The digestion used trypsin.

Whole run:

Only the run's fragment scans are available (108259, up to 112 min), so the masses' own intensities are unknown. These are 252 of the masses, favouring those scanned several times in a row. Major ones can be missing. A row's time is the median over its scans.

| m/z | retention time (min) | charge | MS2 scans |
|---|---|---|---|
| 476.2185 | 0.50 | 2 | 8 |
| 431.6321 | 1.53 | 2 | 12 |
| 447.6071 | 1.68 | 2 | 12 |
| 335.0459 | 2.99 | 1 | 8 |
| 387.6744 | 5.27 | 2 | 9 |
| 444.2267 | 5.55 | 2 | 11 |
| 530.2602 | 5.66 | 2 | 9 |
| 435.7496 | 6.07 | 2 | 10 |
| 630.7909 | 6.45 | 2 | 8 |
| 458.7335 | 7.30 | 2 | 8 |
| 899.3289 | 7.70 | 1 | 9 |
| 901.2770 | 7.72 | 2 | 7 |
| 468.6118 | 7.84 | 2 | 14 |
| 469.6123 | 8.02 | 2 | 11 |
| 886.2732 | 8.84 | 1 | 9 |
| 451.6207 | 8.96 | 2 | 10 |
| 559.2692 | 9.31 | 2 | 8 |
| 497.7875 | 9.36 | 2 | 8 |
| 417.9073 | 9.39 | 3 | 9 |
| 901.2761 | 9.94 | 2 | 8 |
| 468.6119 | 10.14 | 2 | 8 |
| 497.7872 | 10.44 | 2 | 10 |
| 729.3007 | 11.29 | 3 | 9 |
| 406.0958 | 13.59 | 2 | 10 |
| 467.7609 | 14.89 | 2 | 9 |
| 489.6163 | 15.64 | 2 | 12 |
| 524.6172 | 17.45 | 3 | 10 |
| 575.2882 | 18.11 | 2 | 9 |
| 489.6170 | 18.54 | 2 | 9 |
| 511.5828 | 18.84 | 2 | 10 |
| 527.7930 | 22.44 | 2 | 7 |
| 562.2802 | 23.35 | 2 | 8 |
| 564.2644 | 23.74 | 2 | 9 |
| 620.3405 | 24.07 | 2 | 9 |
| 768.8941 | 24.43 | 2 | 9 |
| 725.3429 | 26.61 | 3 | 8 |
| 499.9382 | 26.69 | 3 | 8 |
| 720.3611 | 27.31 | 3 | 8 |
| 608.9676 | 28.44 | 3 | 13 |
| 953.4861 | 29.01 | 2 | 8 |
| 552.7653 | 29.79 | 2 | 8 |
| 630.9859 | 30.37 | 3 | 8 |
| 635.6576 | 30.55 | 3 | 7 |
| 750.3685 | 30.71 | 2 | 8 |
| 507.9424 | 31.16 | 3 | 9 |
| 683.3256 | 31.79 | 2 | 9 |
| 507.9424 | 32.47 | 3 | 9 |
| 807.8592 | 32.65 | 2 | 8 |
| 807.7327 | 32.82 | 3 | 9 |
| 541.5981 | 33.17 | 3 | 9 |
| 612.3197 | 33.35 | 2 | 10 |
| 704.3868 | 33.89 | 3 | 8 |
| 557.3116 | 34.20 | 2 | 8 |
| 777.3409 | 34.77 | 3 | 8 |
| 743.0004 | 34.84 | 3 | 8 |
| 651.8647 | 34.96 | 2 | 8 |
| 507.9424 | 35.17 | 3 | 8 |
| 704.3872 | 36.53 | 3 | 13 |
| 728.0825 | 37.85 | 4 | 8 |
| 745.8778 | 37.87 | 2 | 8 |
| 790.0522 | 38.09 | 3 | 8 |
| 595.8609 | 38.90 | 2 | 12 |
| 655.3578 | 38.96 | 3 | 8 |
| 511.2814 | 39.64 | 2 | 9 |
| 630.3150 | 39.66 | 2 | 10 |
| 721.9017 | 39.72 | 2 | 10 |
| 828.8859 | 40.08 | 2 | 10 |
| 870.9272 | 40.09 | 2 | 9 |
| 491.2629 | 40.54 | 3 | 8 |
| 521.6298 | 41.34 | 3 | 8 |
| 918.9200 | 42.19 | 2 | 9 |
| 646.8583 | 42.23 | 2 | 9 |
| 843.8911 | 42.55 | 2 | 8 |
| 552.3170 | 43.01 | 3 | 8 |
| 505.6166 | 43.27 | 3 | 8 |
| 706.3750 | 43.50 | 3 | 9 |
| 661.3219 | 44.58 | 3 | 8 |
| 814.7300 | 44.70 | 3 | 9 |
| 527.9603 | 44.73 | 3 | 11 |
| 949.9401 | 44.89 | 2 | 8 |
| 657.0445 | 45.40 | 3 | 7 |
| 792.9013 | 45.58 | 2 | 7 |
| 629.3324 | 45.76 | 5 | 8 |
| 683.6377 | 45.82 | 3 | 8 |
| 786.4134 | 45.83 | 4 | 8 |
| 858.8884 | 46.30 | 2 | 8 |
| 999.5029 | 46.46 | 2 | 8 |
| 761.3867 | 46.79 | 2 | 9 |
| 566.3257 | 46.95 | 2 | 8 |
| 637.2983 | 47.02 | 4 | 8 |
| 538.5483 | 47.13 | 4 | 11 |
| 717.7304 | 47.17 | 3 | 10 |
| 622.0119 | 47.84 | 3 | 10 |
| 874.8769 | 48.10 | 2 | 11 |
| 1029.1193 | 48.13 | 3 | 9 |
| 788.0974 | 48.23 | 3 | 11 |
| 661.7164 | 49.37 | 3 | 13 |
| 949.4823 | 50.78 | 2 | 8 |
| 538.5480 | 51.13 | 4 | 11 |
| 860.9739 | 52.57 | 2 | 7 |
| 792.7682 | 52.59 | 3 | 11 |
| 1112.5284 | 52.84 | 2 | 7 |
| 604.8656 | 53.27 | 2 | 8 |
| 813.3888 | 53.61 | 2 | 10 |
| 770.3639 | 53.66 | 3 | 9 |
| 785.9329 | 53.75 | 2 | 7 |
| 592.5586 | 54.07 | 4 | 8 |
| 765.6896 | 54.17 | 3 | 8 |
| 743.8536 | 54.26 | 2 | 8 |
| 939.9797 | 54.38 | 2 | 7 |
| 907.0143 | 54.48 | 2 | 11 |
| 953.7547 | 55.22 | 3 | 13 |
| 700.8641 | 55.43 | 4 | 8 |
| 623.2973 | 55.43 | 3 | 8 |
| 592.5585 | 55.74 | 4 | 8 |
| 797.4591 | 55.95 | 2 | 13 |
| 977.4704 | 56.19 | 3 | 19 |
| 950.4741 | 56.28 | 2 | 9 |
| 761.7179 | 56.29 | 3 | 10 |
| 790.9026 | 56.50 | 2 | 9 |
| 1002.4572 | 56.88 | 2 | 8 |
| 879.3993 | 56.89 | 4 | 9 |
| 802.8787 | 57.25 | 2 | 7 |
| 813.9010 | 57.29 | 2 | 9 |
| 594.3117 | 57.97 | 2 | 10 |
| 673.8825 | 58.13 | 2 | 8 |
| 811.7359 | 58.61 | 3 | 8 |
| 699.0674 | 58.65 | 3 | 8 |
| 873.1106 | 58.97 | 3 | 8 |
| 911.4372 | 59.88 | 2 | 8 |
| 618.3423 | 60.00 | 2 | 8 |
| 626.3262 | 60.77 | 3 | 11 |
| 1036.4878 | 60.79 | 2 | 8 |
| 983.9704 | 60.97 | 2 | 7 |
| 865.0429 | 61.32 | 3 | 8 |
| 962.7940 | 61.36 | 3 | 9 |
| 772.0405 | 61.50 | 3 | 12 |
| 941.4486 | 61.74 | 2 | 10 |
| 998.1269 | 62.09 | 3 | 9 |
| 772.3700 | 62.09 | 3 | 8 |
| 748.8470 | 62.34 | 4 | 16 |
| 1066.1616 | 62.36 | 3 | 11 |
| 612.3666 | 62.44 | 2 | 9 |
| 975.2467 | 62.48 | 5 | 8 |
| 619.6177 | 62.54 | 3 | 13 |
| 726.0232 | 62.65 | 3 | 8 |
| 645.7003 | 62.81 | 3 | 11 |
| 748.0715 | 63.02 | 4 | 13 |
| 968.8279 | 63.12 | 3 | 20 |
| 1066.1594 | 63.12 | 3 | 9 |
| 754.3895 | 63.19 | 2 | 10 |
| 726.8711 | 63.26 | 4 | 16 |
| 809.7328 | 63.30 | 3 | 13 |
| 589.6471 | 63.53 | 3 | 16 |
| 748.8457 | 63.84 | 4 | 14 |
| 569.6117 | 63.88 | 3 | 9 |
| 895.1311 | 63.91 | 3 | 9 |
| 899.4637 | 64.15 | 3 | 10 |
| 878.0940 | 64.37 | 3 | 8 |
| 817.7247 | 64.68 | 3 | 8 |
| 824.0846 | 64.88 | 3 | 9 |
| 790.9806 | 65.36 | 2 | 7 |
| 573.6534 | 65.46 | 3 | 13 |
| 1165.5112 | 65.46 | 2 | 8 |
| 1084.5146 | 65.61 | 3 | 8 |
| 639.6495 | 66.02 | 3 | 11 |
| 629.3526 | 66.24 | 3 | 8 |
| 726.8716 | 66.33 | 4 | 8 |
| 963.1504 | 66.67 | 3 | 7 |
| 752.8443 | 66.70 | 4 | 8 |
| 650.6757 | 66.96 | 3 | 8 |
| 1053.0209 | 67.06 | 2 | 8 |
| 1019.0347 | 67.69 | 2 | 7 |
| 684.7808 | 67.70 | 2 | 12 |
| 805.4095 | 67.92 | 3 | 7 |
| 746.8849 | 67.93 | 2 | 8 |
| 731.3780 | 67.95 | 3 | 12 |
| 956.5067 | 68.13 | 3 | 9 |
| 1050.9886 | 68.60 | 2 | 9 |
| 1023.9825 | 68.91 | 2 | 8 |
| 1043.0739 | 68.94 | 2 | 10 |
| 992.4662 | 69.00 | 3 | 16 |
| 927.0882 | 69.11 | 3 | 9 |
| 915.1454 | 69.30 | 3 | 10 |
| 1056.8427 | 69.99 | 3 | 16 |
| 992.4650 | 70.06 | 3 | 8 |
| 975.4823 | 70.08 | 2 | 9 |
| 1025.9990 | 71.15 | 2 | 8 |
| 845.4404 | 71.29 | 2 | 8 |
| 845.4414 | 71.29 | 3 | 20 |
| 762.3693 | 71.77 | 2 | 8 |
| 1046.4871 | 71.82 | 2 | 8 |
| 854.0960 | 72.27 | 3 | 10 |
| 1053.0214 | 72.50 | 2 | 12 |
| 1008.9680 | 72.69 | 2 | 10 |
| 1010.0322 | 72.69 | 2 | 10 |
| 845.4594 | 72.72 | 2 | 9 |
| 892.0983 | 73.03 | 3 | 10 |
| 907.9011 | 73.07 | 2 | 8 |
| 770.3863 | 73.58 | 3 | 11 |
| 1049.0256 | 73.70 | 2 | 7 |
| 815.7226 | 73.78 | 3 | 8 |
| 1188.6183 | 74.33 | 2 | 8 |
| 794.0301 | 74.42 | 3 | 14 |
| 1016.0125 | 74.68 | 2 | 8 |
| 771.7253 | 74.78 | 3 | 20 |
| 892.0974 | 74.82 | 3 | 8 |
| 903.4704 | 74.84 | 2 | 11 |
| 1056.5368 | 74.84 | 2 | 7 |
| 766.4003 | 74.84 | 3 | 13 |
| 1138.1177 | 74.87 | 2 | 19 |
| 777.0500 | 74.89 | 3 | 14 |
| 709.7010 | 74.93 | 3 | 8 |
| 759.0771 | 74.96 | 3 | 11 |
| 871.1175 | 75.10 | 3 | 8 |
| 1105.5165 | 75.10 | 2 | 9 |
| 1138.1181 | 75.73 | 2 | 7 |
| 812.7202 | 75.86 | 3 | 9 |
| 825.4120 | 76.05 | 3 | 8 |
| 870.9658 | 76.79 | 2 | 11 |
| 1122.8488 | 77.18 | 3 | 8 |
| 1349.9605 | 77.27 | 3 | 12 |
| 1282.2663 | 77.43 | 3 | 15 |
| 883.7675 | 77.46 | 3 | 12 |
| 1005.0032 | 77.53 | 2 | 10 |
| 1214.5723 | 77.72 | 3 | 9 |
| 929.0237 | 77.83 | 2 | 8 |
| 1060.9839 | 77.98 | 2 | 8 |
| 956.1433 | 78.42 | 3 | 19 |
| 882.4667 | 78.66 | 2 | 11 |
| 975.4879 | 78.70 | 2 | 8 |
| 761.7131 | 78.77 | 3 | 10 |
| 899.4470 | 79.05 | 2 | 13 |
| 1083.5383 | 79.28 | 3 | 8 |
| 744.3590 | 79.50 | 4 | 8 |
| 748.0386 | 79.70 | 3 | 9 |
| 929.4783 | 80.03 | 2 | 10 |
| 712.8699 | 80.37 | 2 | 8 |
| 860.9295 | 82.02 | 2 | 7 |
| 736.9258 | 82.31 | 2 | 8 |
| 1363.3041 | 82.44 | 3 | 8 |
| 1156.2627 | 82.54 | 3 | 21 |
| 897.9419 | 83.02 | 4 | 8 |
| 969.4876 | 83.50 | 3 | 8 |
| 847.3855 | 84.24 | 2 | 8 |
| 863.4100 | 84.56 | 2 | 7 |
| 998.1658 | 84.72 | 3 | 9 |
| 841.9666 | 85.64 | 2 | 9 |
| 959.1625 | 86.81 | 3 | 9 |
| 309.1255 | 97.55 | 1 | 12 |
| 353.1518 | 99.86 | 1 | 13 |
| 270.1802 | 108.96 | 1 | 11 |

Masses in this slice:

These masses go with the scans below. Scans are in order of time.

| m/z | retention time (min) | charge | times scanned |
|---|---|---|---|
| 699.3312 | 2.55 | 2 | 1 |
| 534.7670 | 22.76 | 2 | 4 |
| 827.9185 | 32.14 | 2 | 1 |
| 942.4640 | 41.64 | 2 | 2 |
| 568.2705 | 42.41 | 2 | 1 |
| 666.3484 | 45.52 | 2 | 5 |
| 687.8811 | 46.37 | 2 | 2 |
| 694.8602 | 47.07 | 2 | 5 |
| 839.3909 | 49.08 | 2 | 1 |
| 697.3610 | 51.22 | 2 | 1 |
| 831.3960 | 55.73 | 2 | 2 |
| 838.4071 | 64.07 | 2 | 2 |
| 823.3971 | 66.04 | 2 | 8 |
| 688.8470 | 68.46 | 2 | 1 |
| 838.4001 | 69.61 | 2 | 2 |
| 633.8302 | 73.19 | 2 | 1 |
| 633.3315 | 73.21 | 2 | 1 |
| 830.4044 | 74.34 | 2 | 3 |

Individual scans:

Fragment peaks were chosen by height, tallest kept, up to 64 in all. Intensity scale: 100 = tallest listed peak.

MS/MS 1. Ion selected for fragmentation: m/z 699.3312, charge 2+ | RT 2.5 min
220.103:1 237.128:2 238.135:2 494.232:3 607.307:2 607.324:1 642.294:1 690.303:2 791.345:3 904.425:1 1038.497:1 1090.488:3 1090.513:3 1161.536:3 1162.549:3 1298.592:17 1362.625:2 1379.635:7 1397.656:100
Fragment annotation:
690.303 → y6
791.345 → y7
904.425 → y8
1090.513 → y10
1161.536 → y11
1298.592 → y12
494.232 → b5
607.324 → b6
1397.656 → prec
1162.549 → y11 13C
Assignment: VHAGEITNENGEK
P(correct): 0.99

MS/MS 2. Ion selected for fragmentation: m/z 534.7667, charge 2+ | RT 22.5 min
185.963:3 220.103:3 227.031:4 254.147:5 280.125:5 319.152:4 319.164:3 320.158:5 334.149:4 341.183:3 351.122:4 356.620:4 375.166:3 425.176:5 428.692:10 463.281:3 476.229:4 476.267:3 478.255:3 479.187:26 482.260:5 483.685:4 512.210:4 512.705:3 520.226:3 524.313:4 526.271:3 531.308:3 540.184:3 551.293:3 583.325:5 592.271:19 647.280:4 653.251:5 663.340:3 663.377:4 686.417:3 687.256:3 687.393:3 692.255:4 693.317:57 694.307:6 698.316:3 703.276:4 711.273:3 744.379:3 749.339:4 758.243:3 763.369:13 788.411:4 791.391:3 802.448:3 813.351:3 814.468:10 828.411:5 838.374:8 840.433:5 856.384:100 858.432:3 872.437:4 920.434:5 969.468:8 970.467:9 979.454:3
Fragment annotation:
319.164 → y3
479.187 → y4
592.271 → y5
693.317 → y6
856.384 → y7
428.692 → y7²⁺
969.468 → y8
838.374 → y7-H2O
476.229 → y8-H2O²⁺
375.166 → internal TIC[+57.0215]
970.467 → y8 13C
Assignment: VLYTIC[+57.0215]DGK
P(correct): 0.98

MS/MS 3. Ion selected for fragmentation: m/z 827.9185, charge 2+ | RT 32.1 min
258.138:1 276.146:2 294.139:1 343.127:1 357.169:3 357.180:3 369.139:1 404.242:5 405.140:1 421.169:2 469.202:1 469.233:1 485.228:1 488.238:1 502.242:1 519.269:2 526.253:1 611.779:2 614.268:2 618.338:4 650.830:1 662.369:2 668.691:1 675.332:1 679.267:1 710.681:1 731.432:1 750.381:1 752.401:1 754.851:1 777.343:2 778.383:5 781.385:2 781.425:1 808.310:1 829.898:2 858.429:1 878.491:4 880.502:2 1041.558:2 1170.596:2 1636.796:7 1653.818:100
Fragment annotation:
404.242 → y3
519.269 → y4
618.338 → y5
731.432 → y6
878.491 → y7
1041.558 → y8
1170.596 → y9
778.383 → y13²⁺
357.180 → b4
485.228 → b5
614.268 → b6
777.343 → b7
754.851 → b13²⁺
502.242 → y4-NH3
Assignment: VGAEQEYFLVDKEK
P(correct): 0.99

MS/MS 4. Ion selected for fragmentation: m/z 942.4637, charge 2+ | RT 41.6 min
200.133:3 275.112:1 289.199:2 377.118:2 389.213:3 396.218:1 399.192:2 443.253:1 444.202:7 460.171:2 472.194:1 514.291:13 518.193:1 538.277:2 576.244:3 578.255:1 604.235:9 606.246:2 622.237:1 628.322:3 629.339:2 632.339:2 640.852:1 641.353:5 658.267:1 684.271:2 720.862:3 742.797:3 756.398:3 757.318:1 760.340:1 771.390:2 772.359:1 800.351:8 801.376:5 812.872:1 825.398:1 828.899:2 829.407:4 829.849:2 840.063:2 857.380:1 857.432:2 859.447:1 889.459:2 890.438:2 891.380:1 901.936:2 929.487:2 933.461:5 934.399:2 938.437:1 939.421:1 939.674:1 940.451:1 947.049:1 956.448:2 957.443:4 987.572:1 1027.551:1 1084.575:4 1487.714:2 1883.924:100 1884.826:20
Fragment annotation:
514.291 → y4
756.398 → y6
857.432 → y7
1027.551 → y9
1084.575 → y10
640.852 → y12²⁺
720.862 → y13²⁺
771.390 → y14²⁺
828.899 → y15²⁺
444.202 → b4
604.235 → b5
800.351 → b7
857.380 → b8
956.448 → b9
632.339 → y12-NH3²⁺
684.271 → b6-NH3
938.437 → b9-H2O
939.421 → b9-NH3
576.244 → a5
772.359 → a7
933.461 → prec-H2O²⁺
1883.924 → prec
Assignment: NLDTC[+57.0215]PVGVATQNPELR
P(correct): 0.99

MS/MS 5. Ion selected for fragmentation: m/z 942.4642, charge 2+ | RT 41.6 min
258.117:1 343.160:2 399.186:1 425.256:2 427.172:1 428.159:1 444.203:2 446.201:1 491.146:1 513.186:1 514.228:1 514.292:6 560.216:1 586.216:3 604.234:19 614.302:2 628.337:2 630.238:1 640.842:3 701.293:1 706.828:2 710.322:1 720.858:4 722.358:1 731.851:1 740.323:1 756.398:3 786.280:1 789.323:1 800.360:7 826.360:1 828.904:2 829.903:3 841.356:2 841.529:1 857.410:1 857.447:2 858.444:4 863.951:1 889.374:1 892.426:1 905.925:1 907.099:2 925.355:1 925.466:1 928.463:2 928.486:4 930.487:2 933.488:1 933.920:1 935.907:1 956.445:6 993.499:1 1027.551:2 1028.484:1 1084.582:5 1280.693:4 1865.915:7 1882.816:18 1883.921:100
The same precursor as scan 4 and at about the same time. Shared peaks include that scan's y4, y6, y7, y9, y10, y12²⁺, y13²⁺ and y15²⁺.
Fragment annotation:
514.292 → y4
628.337 → y5
756.398 → y6
857.447 → y7
928.486 → y8
1027.551 → y9
1084.582 → y10
1280.693 → y12
640.842 → y12²⁺
720.858 → y13²⁺
828.904 → y15²⁺
343.160 → b3
444.203 → b4
604.234 → b5
701.293 → b6
800.360 → b7
956.445 → b9
1883.921 → prec
Assignment: NLDTC[+57.0215]PVGVATQNPELR
P(correct): 0.99

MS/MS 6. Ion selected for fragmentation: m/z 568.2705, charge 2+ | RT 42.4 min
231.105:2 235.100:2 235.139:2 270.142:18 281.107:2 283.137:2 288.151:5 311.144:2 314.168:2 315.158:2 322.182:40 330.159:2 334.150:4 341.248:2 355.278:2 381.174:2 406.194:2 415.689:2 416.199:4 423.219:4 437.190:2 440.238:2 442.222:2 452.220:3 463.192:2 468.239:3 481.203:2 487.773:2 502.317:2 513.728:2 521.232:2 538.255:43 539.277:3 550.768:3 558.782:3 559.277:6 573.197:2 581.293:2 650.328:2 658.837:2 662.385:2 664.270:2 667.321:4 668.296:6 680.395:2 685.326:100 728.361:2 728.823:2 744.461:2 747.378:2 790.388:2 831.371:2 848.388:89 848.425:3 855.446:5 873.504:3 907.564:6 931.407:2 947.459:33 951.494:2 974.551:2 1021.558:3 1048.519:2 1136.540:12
Fragment annotation:
322.182 → y2
538.255 → y4
685.326 → y5
848.388 → y6
947.459 → y7
1048.519 → y8
288.151 → b3
521.232 → y4-NH3
667.321 → y5-H2O
668.296 → y5-NH3
831.371 → y6-NH3
415.689 → y6-H2O²⁺
270.142 → b3-H2O
559.277 → prec-H2O²⁺
Assignment: STVYFTDFR
P(correct): 0.99

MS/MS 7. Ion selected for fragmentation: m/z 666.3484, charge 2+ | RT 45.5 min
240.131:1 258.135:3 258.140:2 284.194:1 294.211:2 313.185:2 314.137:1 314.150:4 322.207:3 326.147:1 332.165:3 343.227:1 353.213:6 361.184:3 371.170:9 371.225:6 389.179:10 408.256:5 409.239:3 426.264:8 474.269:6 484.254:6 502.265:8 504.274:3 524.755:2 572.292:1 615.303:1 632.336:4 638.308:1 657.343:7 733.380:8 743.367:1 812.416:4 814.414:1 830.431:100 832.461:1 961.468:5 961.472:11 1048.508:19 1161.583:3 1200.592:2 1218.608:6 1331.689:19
Fragment annotation:
504.274 → y4
632.336 → y5
733.380 → y6
830.431 → y7
961.472 → y8
1048.508 → y9
524.755 → y9²⁺
1161.583 → y10
1218.608 → y11
284.194 → b3
371.225 → b4
502.265 → b5
615.303 → y5-NH3
812.416 → y7-H2O
572.292 → y10-H2O²⁺
1200.592 → y11-H2O
353.213 → b4-H2O
484.254 → b5-H2O
474.269 → a5
657.343 → prec-H2O²⁺
1331.689 → prec
314.150 → internal ISM-H2O
332.165 → internal ISM
Assignment: IGISMPTQSLER
P(correct): 0.99

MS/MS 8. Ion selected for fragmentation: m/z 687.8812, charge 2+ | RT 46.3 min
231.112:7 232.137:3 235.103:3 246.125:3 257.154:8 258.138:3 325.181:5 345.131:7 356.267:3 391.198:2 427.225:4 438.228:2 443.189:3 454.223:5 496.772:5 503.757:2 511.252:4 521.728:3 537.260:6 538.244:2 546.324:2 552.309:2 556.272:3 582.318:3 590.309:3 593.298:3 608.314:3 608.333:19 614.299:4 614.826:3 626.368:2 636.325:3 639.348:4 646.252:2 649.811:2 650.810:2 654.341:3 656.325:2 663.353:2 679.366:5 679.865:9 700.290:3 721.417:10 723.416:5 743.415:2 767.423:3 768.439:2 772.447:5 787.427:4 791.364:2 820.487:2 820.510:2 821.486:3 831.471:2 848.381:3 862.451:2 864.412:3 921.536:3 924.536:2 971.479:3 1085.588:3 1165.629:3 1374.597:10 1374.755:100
Fragment annotation:
438.228 → y3
721.417 → y6
820.487 → y7
921.536 → y8
639.348 → y11²⁺
325.181 → b3
454.223 → b4
654.341 → b6
258.138 → y2-NH3
537.260 → b5-H2O
538.244 → b5-NH3
636.325 → b6-H2O
679.366 → prec-NH3²⁺
Assignment: PLNETVVALYQK
P(correct): 0.90

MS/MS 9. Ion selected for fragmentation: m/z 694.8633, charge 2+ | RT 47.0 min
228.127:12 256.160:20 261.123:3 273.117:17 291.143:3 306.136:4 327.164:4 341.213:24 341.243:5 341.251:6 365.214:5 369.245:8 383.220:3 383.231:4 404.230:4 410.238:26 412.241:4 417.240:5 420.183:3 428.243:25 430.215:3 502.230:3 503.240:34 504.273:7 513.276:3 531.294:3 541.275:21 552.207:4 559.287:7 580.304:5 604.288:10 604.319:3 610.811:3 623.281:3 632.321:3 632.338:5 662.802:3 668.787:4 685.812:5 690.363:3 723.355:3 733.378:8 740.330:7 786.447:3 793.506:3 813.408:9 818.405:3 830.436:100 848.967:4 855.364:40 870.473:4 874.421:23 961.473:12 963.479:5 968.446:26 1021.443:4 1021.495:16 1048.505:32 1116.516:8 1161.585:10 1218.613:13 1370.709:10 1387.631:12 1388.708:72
Compared with scan 7, the neutral mass is about 57.03 Da heavier. The peaks in common include that scan's y4, y5, y6, y7, y8, y9, y10 and y11. Moved by the same mass: that scan's b4 to 428.243, b5 to 559.287.
Fragment annotation:
417.240 → y3
504.273 → y4
632.338 → y5
733.378 → y6
830.436 → y7
961.473 → y8
1048.505 → y9
1161.585 → y10
1218.613 → y11
341.213 → b3
428.243 → b4
559.287 → b5
813.408 → y7-NH3
410.238 → b4-H2O
541.275 → b5-H2O
531.294 → a5
1388.708 → prec
327.164 → internal PTQ
Assignment: [+57.0215]-IGISMPTQSLER
P(correct): 0.90

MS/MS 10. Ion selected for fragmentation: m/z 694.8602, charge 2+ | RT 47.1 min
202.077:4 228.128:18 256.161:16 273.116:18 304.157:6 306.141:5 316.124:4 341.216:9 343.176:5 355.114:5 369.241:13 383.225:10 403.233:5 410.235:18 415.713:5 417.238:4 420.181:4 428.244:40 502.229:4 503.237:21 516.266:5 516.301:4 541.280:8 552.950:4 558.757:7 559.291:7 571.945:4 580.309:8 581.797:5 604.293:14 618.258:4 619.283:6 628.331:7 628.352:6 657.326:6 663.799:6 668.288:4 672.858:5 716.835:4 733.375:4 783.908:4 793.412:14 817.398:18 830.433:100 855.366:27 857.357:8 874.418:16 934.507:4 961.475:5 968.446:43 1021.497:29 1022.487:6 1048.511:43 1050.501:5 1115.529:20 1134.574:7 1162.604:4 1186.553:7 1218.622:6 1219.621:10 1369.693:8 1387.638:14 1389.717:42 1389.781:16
Same precursor as scan 9 and at about the same time. Shared peaks include scan 9's b4, b5, y3, y6, y7, y8, y9 and y11.
Fragment annotation:
304.157 → y2
417.238 → y3
733.375 → y6
830.433 → y7
415.713 → y7²⁺
961.475 → y8
1048.511 → y9
1218.622 → y11
341.216 → b3
428.244 → b4
559.291 → b5
410.235 → b4-H2O
541.280 → b5-H2O
Assignment: [+57.0215]-IGISMPTQSLER
P(correct): 0.70

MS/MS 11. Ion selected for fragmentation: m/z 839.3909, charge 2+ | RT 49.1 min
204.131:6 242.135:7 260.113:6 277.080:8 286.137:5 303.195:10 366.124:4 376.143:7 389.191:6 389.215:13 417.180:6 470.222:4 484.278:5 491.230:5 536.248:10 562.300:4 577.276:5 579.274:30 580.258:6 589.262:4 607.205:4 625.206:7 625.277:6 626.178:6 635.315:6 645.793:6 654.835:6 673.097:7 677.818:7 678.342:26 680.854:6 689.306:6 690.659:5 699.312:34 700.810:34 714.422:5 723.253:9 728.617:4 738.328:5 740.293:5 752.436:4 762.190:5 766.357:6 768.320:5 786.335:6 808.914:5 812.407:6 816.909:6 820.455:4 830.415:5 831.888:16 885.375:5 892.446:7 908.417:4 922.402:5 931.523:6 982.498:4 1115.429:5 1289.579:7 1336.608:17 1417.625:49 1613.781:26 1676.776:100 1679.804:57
Fragment annotation:
204.131 → y2
303.195 → y3
579.274 → y5
678.342 → y6
892.446 → y8
1289.579 → y11
1417.625 → y12
389.215 → b3
536.248 → b4
699.312 → b5
786.335 → b6
700.810 → y12-NH3²⁺
635.315 → b5-CH4SO
768.320 → b6-H2O
286.137 → internal EVG
366.124 → internal YSD
Assignment: FIQM[+15.9949]YSDVVM[+15.9949]EVGK
P(correct): 0.99

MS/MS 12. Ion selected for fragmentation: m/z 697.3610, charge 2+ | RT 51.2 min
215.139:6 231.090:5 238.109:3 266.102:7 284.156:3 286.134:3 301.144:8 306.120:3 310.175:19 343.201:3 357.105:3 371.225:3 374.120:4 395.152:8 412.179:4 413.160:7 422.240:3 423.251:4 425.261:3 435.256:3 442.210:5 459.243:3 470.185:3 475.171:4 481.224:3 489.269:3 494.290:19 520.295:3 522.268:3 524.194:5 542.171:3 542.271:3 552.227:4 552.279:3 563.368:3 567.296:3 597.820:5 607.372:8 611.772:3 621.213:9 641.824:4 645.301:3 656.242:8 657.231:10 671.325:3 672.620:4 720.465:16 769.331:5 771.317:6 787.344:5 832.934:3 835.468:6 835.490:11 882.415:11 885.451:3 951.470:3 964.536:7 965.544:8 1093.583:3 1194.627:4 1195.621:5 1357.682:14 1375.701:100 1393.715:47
Fragment annotation:
310.175 → y2
494.290 → y4
607.372 → y5
720.465 → y6
835.490 → y7
964.536 → y8
1093.583 → y9
1194.627 → y10
597.820 → y10²⁺
787.344 → b7
412.179 → b4-H2O
413.160 → b4-NH3
656.242 → b6-H2O
657.231 → b6-NH3
769.331 → b7-H2O
882.415 → b8-H2O
1393.715 → prec
374.120 → internal EED
965.544 → y8 13C
1195.621 → y10 13C
Assignment: QATEEDILAIYK
P(correct): 0.99

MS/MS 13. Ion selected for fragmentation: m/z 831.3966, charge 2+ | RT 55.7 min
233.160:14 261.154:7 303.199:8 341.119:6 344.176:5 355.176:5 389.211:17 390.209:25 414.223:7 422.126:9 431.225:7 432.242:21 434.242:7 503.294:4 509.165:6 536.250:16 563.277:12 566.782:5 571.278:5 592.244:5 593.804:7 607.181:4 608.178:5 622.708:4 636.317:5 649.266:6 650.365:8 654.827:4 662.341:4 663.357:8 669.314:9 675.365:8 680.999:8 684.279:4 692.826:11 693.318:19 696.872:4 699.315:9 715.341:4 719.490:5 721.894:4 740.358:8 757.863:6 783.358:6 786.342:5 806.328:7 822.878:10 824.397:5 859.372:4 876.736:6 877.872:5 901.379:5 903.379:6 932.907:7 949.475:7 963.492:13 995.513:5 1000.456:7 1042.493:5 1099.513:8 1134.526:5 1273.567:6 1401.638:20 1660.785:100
Relative to scan 11, the neutral mass is about 15.99 Da lighter. The peaks in common include scan 11's b3, b4, b5, b6 and y3. Moved by the same mass: that scan's y5 to 563.277, y6 to 662.341, y11 to 1273.567, y12 to 1401.638.
Fragment annotation:
303.199 → y3
432.242 → y4
563.277 → y5
662.341 → y6
963.492 → y9
1273.567 → y11
1401.638 → y12
757.863 → y13²⁺
261.154 → b2
389.211 → b3
536.250 → b4
699.315 → b5
786.342 → b6
901.379 → b7
1000.456 → b8
1099.513 → b9
233.160 → a2
822.878 → prec-NH3²⁺
Assignment: FIQM[+15.9949]YSDVVMEVGK
P(correct): 0.99

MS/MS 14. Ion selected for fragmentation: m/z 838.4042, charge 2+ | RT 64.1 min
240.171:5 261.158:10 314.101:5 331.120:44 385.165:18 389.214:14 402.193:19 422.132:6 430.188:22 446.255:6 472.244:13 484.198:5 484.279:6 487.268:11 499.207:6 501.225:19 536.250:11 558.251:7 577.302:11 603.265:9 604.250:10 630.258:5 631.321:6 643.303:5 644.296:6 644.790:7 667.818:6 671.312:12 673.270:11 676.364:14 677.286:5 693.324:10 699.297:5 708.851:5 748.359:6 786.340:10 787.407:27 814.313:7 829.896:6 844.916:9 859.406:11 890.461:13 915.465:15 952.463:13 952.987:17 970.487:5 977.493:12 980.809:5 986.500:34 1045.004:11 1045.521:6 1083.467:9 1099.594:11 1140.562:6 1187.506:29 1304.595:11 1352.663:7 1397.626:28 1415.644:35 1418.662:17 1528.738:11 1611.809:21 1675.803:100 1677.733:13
Against scan 11, the neutral mass is about 1.97 Da lighter. Recurring here: scan 11's b3, b4 and b6. Shifted by that mass: that scan's y5 to 577.302, y6 to 676.364, y8 to 890.461, y12 to 1415.644.
Fragment annotation:
446.255 → y4
577.302 → y5
676.364 → y6
890.461 → y8
977.493 → y9
1140.562 → y10
644.296 → y11²⁺
1415.644 → y12
1528.738 → y13
261.158 → b2
389.214 → b3
536.250 → b4
786.340 → b6
1397.626 → y12-H2O
829.896 → prec-NH3²⁺
1675.803 → prec
Assignment: FIQM[+15.9949]YSDVVME[+14.0157]VGK
P(correct): 0.85

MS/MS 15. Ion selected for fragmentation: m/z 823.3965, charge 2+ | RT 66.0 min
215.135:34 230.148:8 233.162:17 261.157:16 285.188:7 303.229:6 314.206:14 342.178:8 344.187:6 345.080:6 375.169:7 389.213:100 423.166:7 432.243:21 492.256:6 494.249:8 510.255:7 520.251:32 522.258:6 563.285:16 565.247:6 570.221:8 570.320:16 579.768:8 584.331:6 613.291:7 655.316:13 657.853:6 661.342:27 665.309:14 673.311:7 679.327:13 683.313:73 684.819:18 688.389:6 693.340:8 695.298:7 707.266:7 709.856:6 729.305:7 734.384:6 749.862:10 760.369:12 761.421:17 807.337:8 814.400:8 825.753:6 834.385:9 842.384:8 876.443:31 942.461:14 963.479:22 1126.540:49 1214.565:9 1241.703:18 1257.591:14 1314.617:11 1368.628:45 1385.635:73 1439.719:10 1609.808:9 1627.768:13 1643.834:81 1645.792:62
Against scan 13, the neutral mass is about 16.00 Da lighter. Recurring here: scan 13's b2, b3, y4, y5 and y9. Moved by the same mass, divided by the ion's charge: that scan's b4 to 520.251, b5 to 683.313, y11 to 1257.591, y12 to 1385.635, y13²⁺ to 749.862.
Fragment annotation:
432.243 → y4
563.285 → y5
761.421 → y7
876.443 → y8
963.479 → y9
1126.540 → y10
1257.591 → y11
1385.635 → y12
749.862 → y13²⁺
261.157 → b2
389.213 → b3
520.251 → b4
683.313 → b5
1214.565 → b10
285.188 → y3-H2O
1368.628 → y12-NH3
684.819 → y12-NH3²⁺
665.309 → b5-H2O
233.162 → a2
814.400 → prec-H2O²⁺
1645.792 → prec
423.166 → internal QMY
Assignment: FIQMYSDVVMEVGK
P(correct): 0.99

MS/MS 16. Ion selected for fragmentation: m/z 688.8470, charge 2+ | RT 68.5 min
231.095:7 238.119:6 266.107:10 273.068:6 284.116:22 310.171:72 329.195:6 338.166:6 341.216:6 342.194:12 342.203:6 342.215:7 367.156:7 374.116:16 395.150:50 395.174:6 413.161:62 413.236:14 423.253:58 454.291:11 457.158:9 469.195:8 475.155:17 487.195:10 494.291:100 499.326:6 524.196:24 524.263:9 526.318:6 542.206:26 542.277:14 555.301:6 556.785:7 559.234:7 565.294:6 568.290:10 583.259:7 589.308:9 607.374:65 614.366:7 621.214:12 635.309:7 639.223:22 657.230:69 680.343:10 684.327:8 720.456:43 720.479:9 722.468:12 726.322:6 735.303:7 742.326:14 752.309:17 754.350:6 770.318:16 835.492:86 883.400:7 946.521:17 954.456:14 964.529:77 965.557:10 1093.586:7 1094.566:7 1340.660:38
Against scan 12, the neutral mass is about 17.03 Da lighter. Recurring here: that scan's y2, y4, y5, y6, y7, y8 and y9. Shifted by that mass: scan 12's b7 to 770.318.
Fragment annotation:
310.171 → y2
423.253 → y3
494.291 → y4
607.374 → y5
720.456 → y6
835.492 → y7
964.529 → y8
1093.586 → y9
284.116 → b3
413.161 → b4
542.206 → b5
657.230 → b6
770.318 → b7
883.400 → b8
954.456 → b9
946.521 → y8-H2O
589.308 → y10-NH3²⁺
266.107 → b3-H2O
395.150 → b4-H2O
524.196 → b5-H2O
639.223 → b6-H2O
752.309 → b7-H2O
680.343 → prec-NH3²⁺
231.095 → internal TE
374.116 → internal EED
413.236 → internal DILA
Assignment: [-17.0265]-QATEEDILAIYK
P(correct): 0.99

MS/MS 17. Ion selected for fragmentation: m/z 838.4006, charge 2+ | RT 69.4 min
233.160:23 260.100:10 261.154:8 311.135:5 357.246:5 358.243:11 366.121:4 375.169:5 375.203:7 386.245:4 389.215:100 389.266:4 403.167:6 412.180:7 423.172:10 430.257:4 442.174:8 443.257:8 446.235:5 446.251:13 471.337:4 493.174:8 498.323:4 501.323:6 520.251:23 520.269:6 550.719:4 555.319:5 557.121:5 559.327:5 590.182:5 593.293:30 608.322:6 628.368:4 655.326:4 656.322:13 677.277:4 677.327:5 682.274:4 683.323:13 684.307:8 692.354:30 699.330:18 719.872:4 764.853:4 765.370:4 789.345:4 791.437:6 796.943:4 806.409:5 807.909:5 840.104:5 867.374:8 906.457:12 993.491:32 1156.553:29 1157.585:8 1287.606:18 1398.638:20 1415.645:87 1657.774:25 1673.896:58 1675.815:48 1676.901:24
Against scan 11, the neutral mass is about 1.98 Da lighter. Recurring here: that scan's b3. Moved by the same mass: that scan's y11 to 1287.606, y12 to 1415.645.
Fragment annotation:
593.293 → y5
692.354 → y6
791.437 → y7
906.457 → y8
993.491 → y9
1156.553 → y10
1287.606 → y11
1415.645 → y12
389.215 → b3
520.251 → b4
683.323 → b5
628.368 → y6-CH4SO
1398.638 → y12-NH3
699.330 → y12-H2O²⁺
867.374 → b7-H2O
655.326 → a5
806.409 → prec-CH4SO²⁺
Assignment: FIQMYSDVVM[+15.9949]E[+14.0157]VGK
P(correct): 0.85

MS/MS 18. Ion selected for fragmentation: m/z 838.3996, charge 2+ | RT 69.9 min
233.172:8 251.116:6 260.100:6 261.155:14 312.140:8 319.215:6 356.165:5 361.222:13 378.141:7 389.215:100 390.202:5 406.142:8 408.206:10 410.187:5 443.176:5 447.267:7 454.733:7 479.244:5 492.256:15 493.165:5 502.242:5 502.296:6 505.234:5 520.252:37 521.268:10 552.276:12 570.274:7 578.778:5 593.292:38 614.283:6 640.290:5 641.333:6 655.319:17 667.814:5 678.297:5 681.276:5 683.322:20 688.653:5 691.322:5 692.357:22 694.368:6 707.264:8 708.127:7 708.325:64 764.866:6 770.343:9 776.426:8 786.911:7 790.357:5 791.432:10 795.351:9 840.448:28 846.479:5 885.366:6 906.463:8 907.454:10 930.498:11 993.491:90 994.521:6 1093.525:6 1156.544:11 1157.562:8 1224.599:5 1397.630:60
Same precursor as scan 17 and at about the same time. Recurring here: scan 17's b4, b5, y5, y6, y7, y8, y9 and y10.
Fragment annotation:
593.292 → y5
692.357 → y6
791.432 → y7
906.463 → y8
993.491 → y9
1156.544 → y10
578.778 → y10²⁺
708.325 → y12²⁺
764.866 → y13²⁺
261.155 → b2
389.215 → b3
520.252 → b4
683.322 → b5
770.343 → b6
885.366 → b7
570.274 → y10-NH3²⁺
1397.630 → y12-H2O
502.242 → b4-H2O
361.222 → a3
655.319 → a5
Assignment: FIQMYSDVVM[+15.9949]E[+14.0157]VGK
P(correct): 0.85

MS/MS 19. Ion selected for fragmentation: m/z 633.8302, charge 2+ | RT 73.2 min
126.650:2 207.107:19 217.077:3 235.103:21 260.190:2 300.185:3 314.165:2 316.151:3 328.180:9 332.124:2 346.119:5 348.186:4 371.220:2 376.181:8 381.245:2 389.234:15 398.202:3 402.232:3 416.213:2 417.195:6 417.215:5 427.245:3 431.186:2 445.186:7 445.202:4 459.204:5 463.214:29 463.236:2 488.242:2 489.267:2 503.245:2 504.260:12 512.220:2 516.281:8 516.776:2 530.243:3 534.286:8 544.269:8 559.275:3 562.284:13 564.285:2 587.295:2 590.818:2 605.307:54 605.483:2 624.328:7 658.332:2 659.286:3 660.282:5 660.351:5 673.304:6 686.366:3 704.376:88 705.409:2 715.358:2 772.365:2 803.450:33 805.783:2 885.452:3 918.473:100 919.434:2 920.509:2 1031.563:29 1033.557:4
Fragment annotation:
260.190 → y2
389.234 → y3
504.260 → y4
605.307 → y5
704.376 → y6
803.450 → y7
402.232 → y7²⁺
918.473 → y8
1031.563 → y9
516.281 → y9²⁺
235.103 → b2
348.186 → b3
463.214 → b4
562.284 → b5
371.220 → y3-H2O
587.295 → y5-H2O
686.366 → y6-H2O
445.202 → b4-H2O
544.269 → b5-H2O
534.286 → a5
624.328 → prec-H2O²⁺
346.119 → internal TDE
376.181 → internal FID
445.186 → internal VTDE
459.204 → internal TDEL
Assignment: SFIDVVTDELK as its M+1 isotope
P(correct): 0.99

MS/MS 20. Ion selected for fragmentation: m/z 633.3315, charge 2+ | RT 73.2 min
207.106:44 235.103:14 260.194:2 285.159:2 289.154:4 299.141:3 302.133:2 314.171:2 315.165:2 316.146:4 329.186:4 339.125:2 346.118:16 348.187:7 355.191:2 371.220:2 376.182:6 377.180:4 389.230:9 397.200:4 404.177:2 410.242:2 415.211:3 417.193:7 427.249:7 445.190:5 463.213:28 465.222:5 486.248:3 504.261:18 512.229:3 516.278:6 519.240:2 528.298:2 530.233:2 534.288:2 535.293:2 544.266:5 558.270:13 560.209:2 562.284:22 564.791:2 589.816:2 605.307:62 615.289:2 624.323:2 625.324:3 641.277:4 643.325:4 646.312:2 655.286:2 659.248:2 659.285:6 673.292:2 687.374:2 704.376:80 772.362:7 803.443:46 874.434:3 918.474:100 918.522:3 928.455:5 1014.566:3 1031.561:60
Fragment annotation:
260.194 → y2
389.230 → y3
504.261 → y4
605.307 → y5
704.376 → y6
803.443 → y7
918.474 → y8
1031.561 → y9
516.278 → y9²⁺
589.816 → y10²⁺
235.103 → b2
348.187 → b3
463.213 → b4
562.284 → b5
371.220 → y3-H2O
486.248 → y4-H2O
544.266 → b5-H2O
534.288 → a5
624.323 → prec-H2O²⁺
316.146 → internal VTD
376.182 → internal FID
427.249 → internal IDVV
445.190 → internal VTDE
Assignment: SFIDVVTDELK
P(correct): 0.99

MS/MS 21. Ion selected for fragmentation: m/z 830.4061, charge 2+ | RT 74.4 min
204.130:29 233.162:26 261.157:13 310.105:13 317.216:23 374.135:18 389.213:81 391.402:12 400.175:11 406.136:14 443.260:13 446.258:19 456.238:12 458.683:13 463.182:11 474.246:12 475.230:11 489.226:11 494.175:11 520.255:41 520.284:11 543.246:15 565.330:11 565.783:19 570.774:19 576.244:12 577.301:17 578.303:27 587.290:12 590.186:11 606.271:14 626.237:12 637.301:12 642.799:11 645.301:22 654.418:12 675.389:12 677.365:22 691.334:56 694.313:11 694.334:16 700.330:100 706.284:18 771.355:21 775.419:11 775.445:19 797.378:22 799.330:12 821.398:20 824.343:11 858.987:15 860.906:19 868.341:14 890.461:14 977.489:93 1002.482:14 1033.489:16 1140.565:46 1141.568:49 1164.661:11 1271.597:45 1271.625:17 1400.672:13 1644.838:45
Fragment annotation:
204.130 → y2
446.258 → y4
577.301 → y5
775.445 → y7
890.461 → y8
977.489 → y9
1140.565 → y10
570.774 → y10²⁺
1271.597 → y11
700.330 → y12²⁺
261.157 → b2
389.213 → b3
520.255 → b4
691.334 → y12-H2O²⁺
868.341 → b7-NH3
233.162 → a2
821.398 → prec-H2O²⁺
1141.568 → y10 13C
Assignment: FIQMYSDVVME[+14.0157]VGK
P(correct): 0.40

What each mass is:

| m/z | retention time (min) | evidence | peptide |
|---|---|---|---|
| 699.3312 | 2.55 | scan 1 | VHAGEITNENGEK |
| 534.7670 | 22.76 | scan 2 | VLYTIC[+57.0215]DGK |
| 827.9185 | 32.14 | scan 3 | VGAEQEYFLVDKEK |
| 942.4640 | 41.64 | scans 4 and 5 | NLDTC[+57.0215]PVGVATQNPELR |
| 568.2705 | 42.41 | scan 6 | STVYFTDFR |
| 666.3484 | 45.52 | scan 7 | IGISMPTQSLER |
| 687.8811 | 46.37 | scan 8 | PLNETVVALYQK |
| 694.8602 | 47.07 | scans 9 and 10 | [+57.0215]-IGISMPTQSLER |
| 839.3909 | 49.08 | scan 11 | FIQM[+15.9949]YSDVVM[+15.9949]EVGK |
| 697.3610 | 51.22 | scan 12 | QATEEDILAIYK |
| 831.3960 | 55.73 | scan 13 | FIQM[+15.9949]YSDVVMEVGK |
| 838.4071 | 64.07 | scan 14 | FIQM[+15.9949]YSDVVME[+14.0157]VGK |
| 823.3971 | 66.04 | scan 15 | FIQMYSDVVMEVGK |
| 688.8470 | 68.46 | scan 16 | [-17.0265]-QATEEDILAIYK |
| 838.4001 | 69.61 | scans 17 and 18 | FIQMYSDVVM[+15.9949]E[+14.0157]VGK |
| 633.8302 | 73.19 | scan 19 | SFIDVVTDELK as its M+1 isotope |
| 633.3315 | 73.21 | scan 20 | SFIDVVTDELK |
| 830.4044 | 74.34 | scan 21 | FIQMYSDVVME[+14.0157]VGK (only a guess) |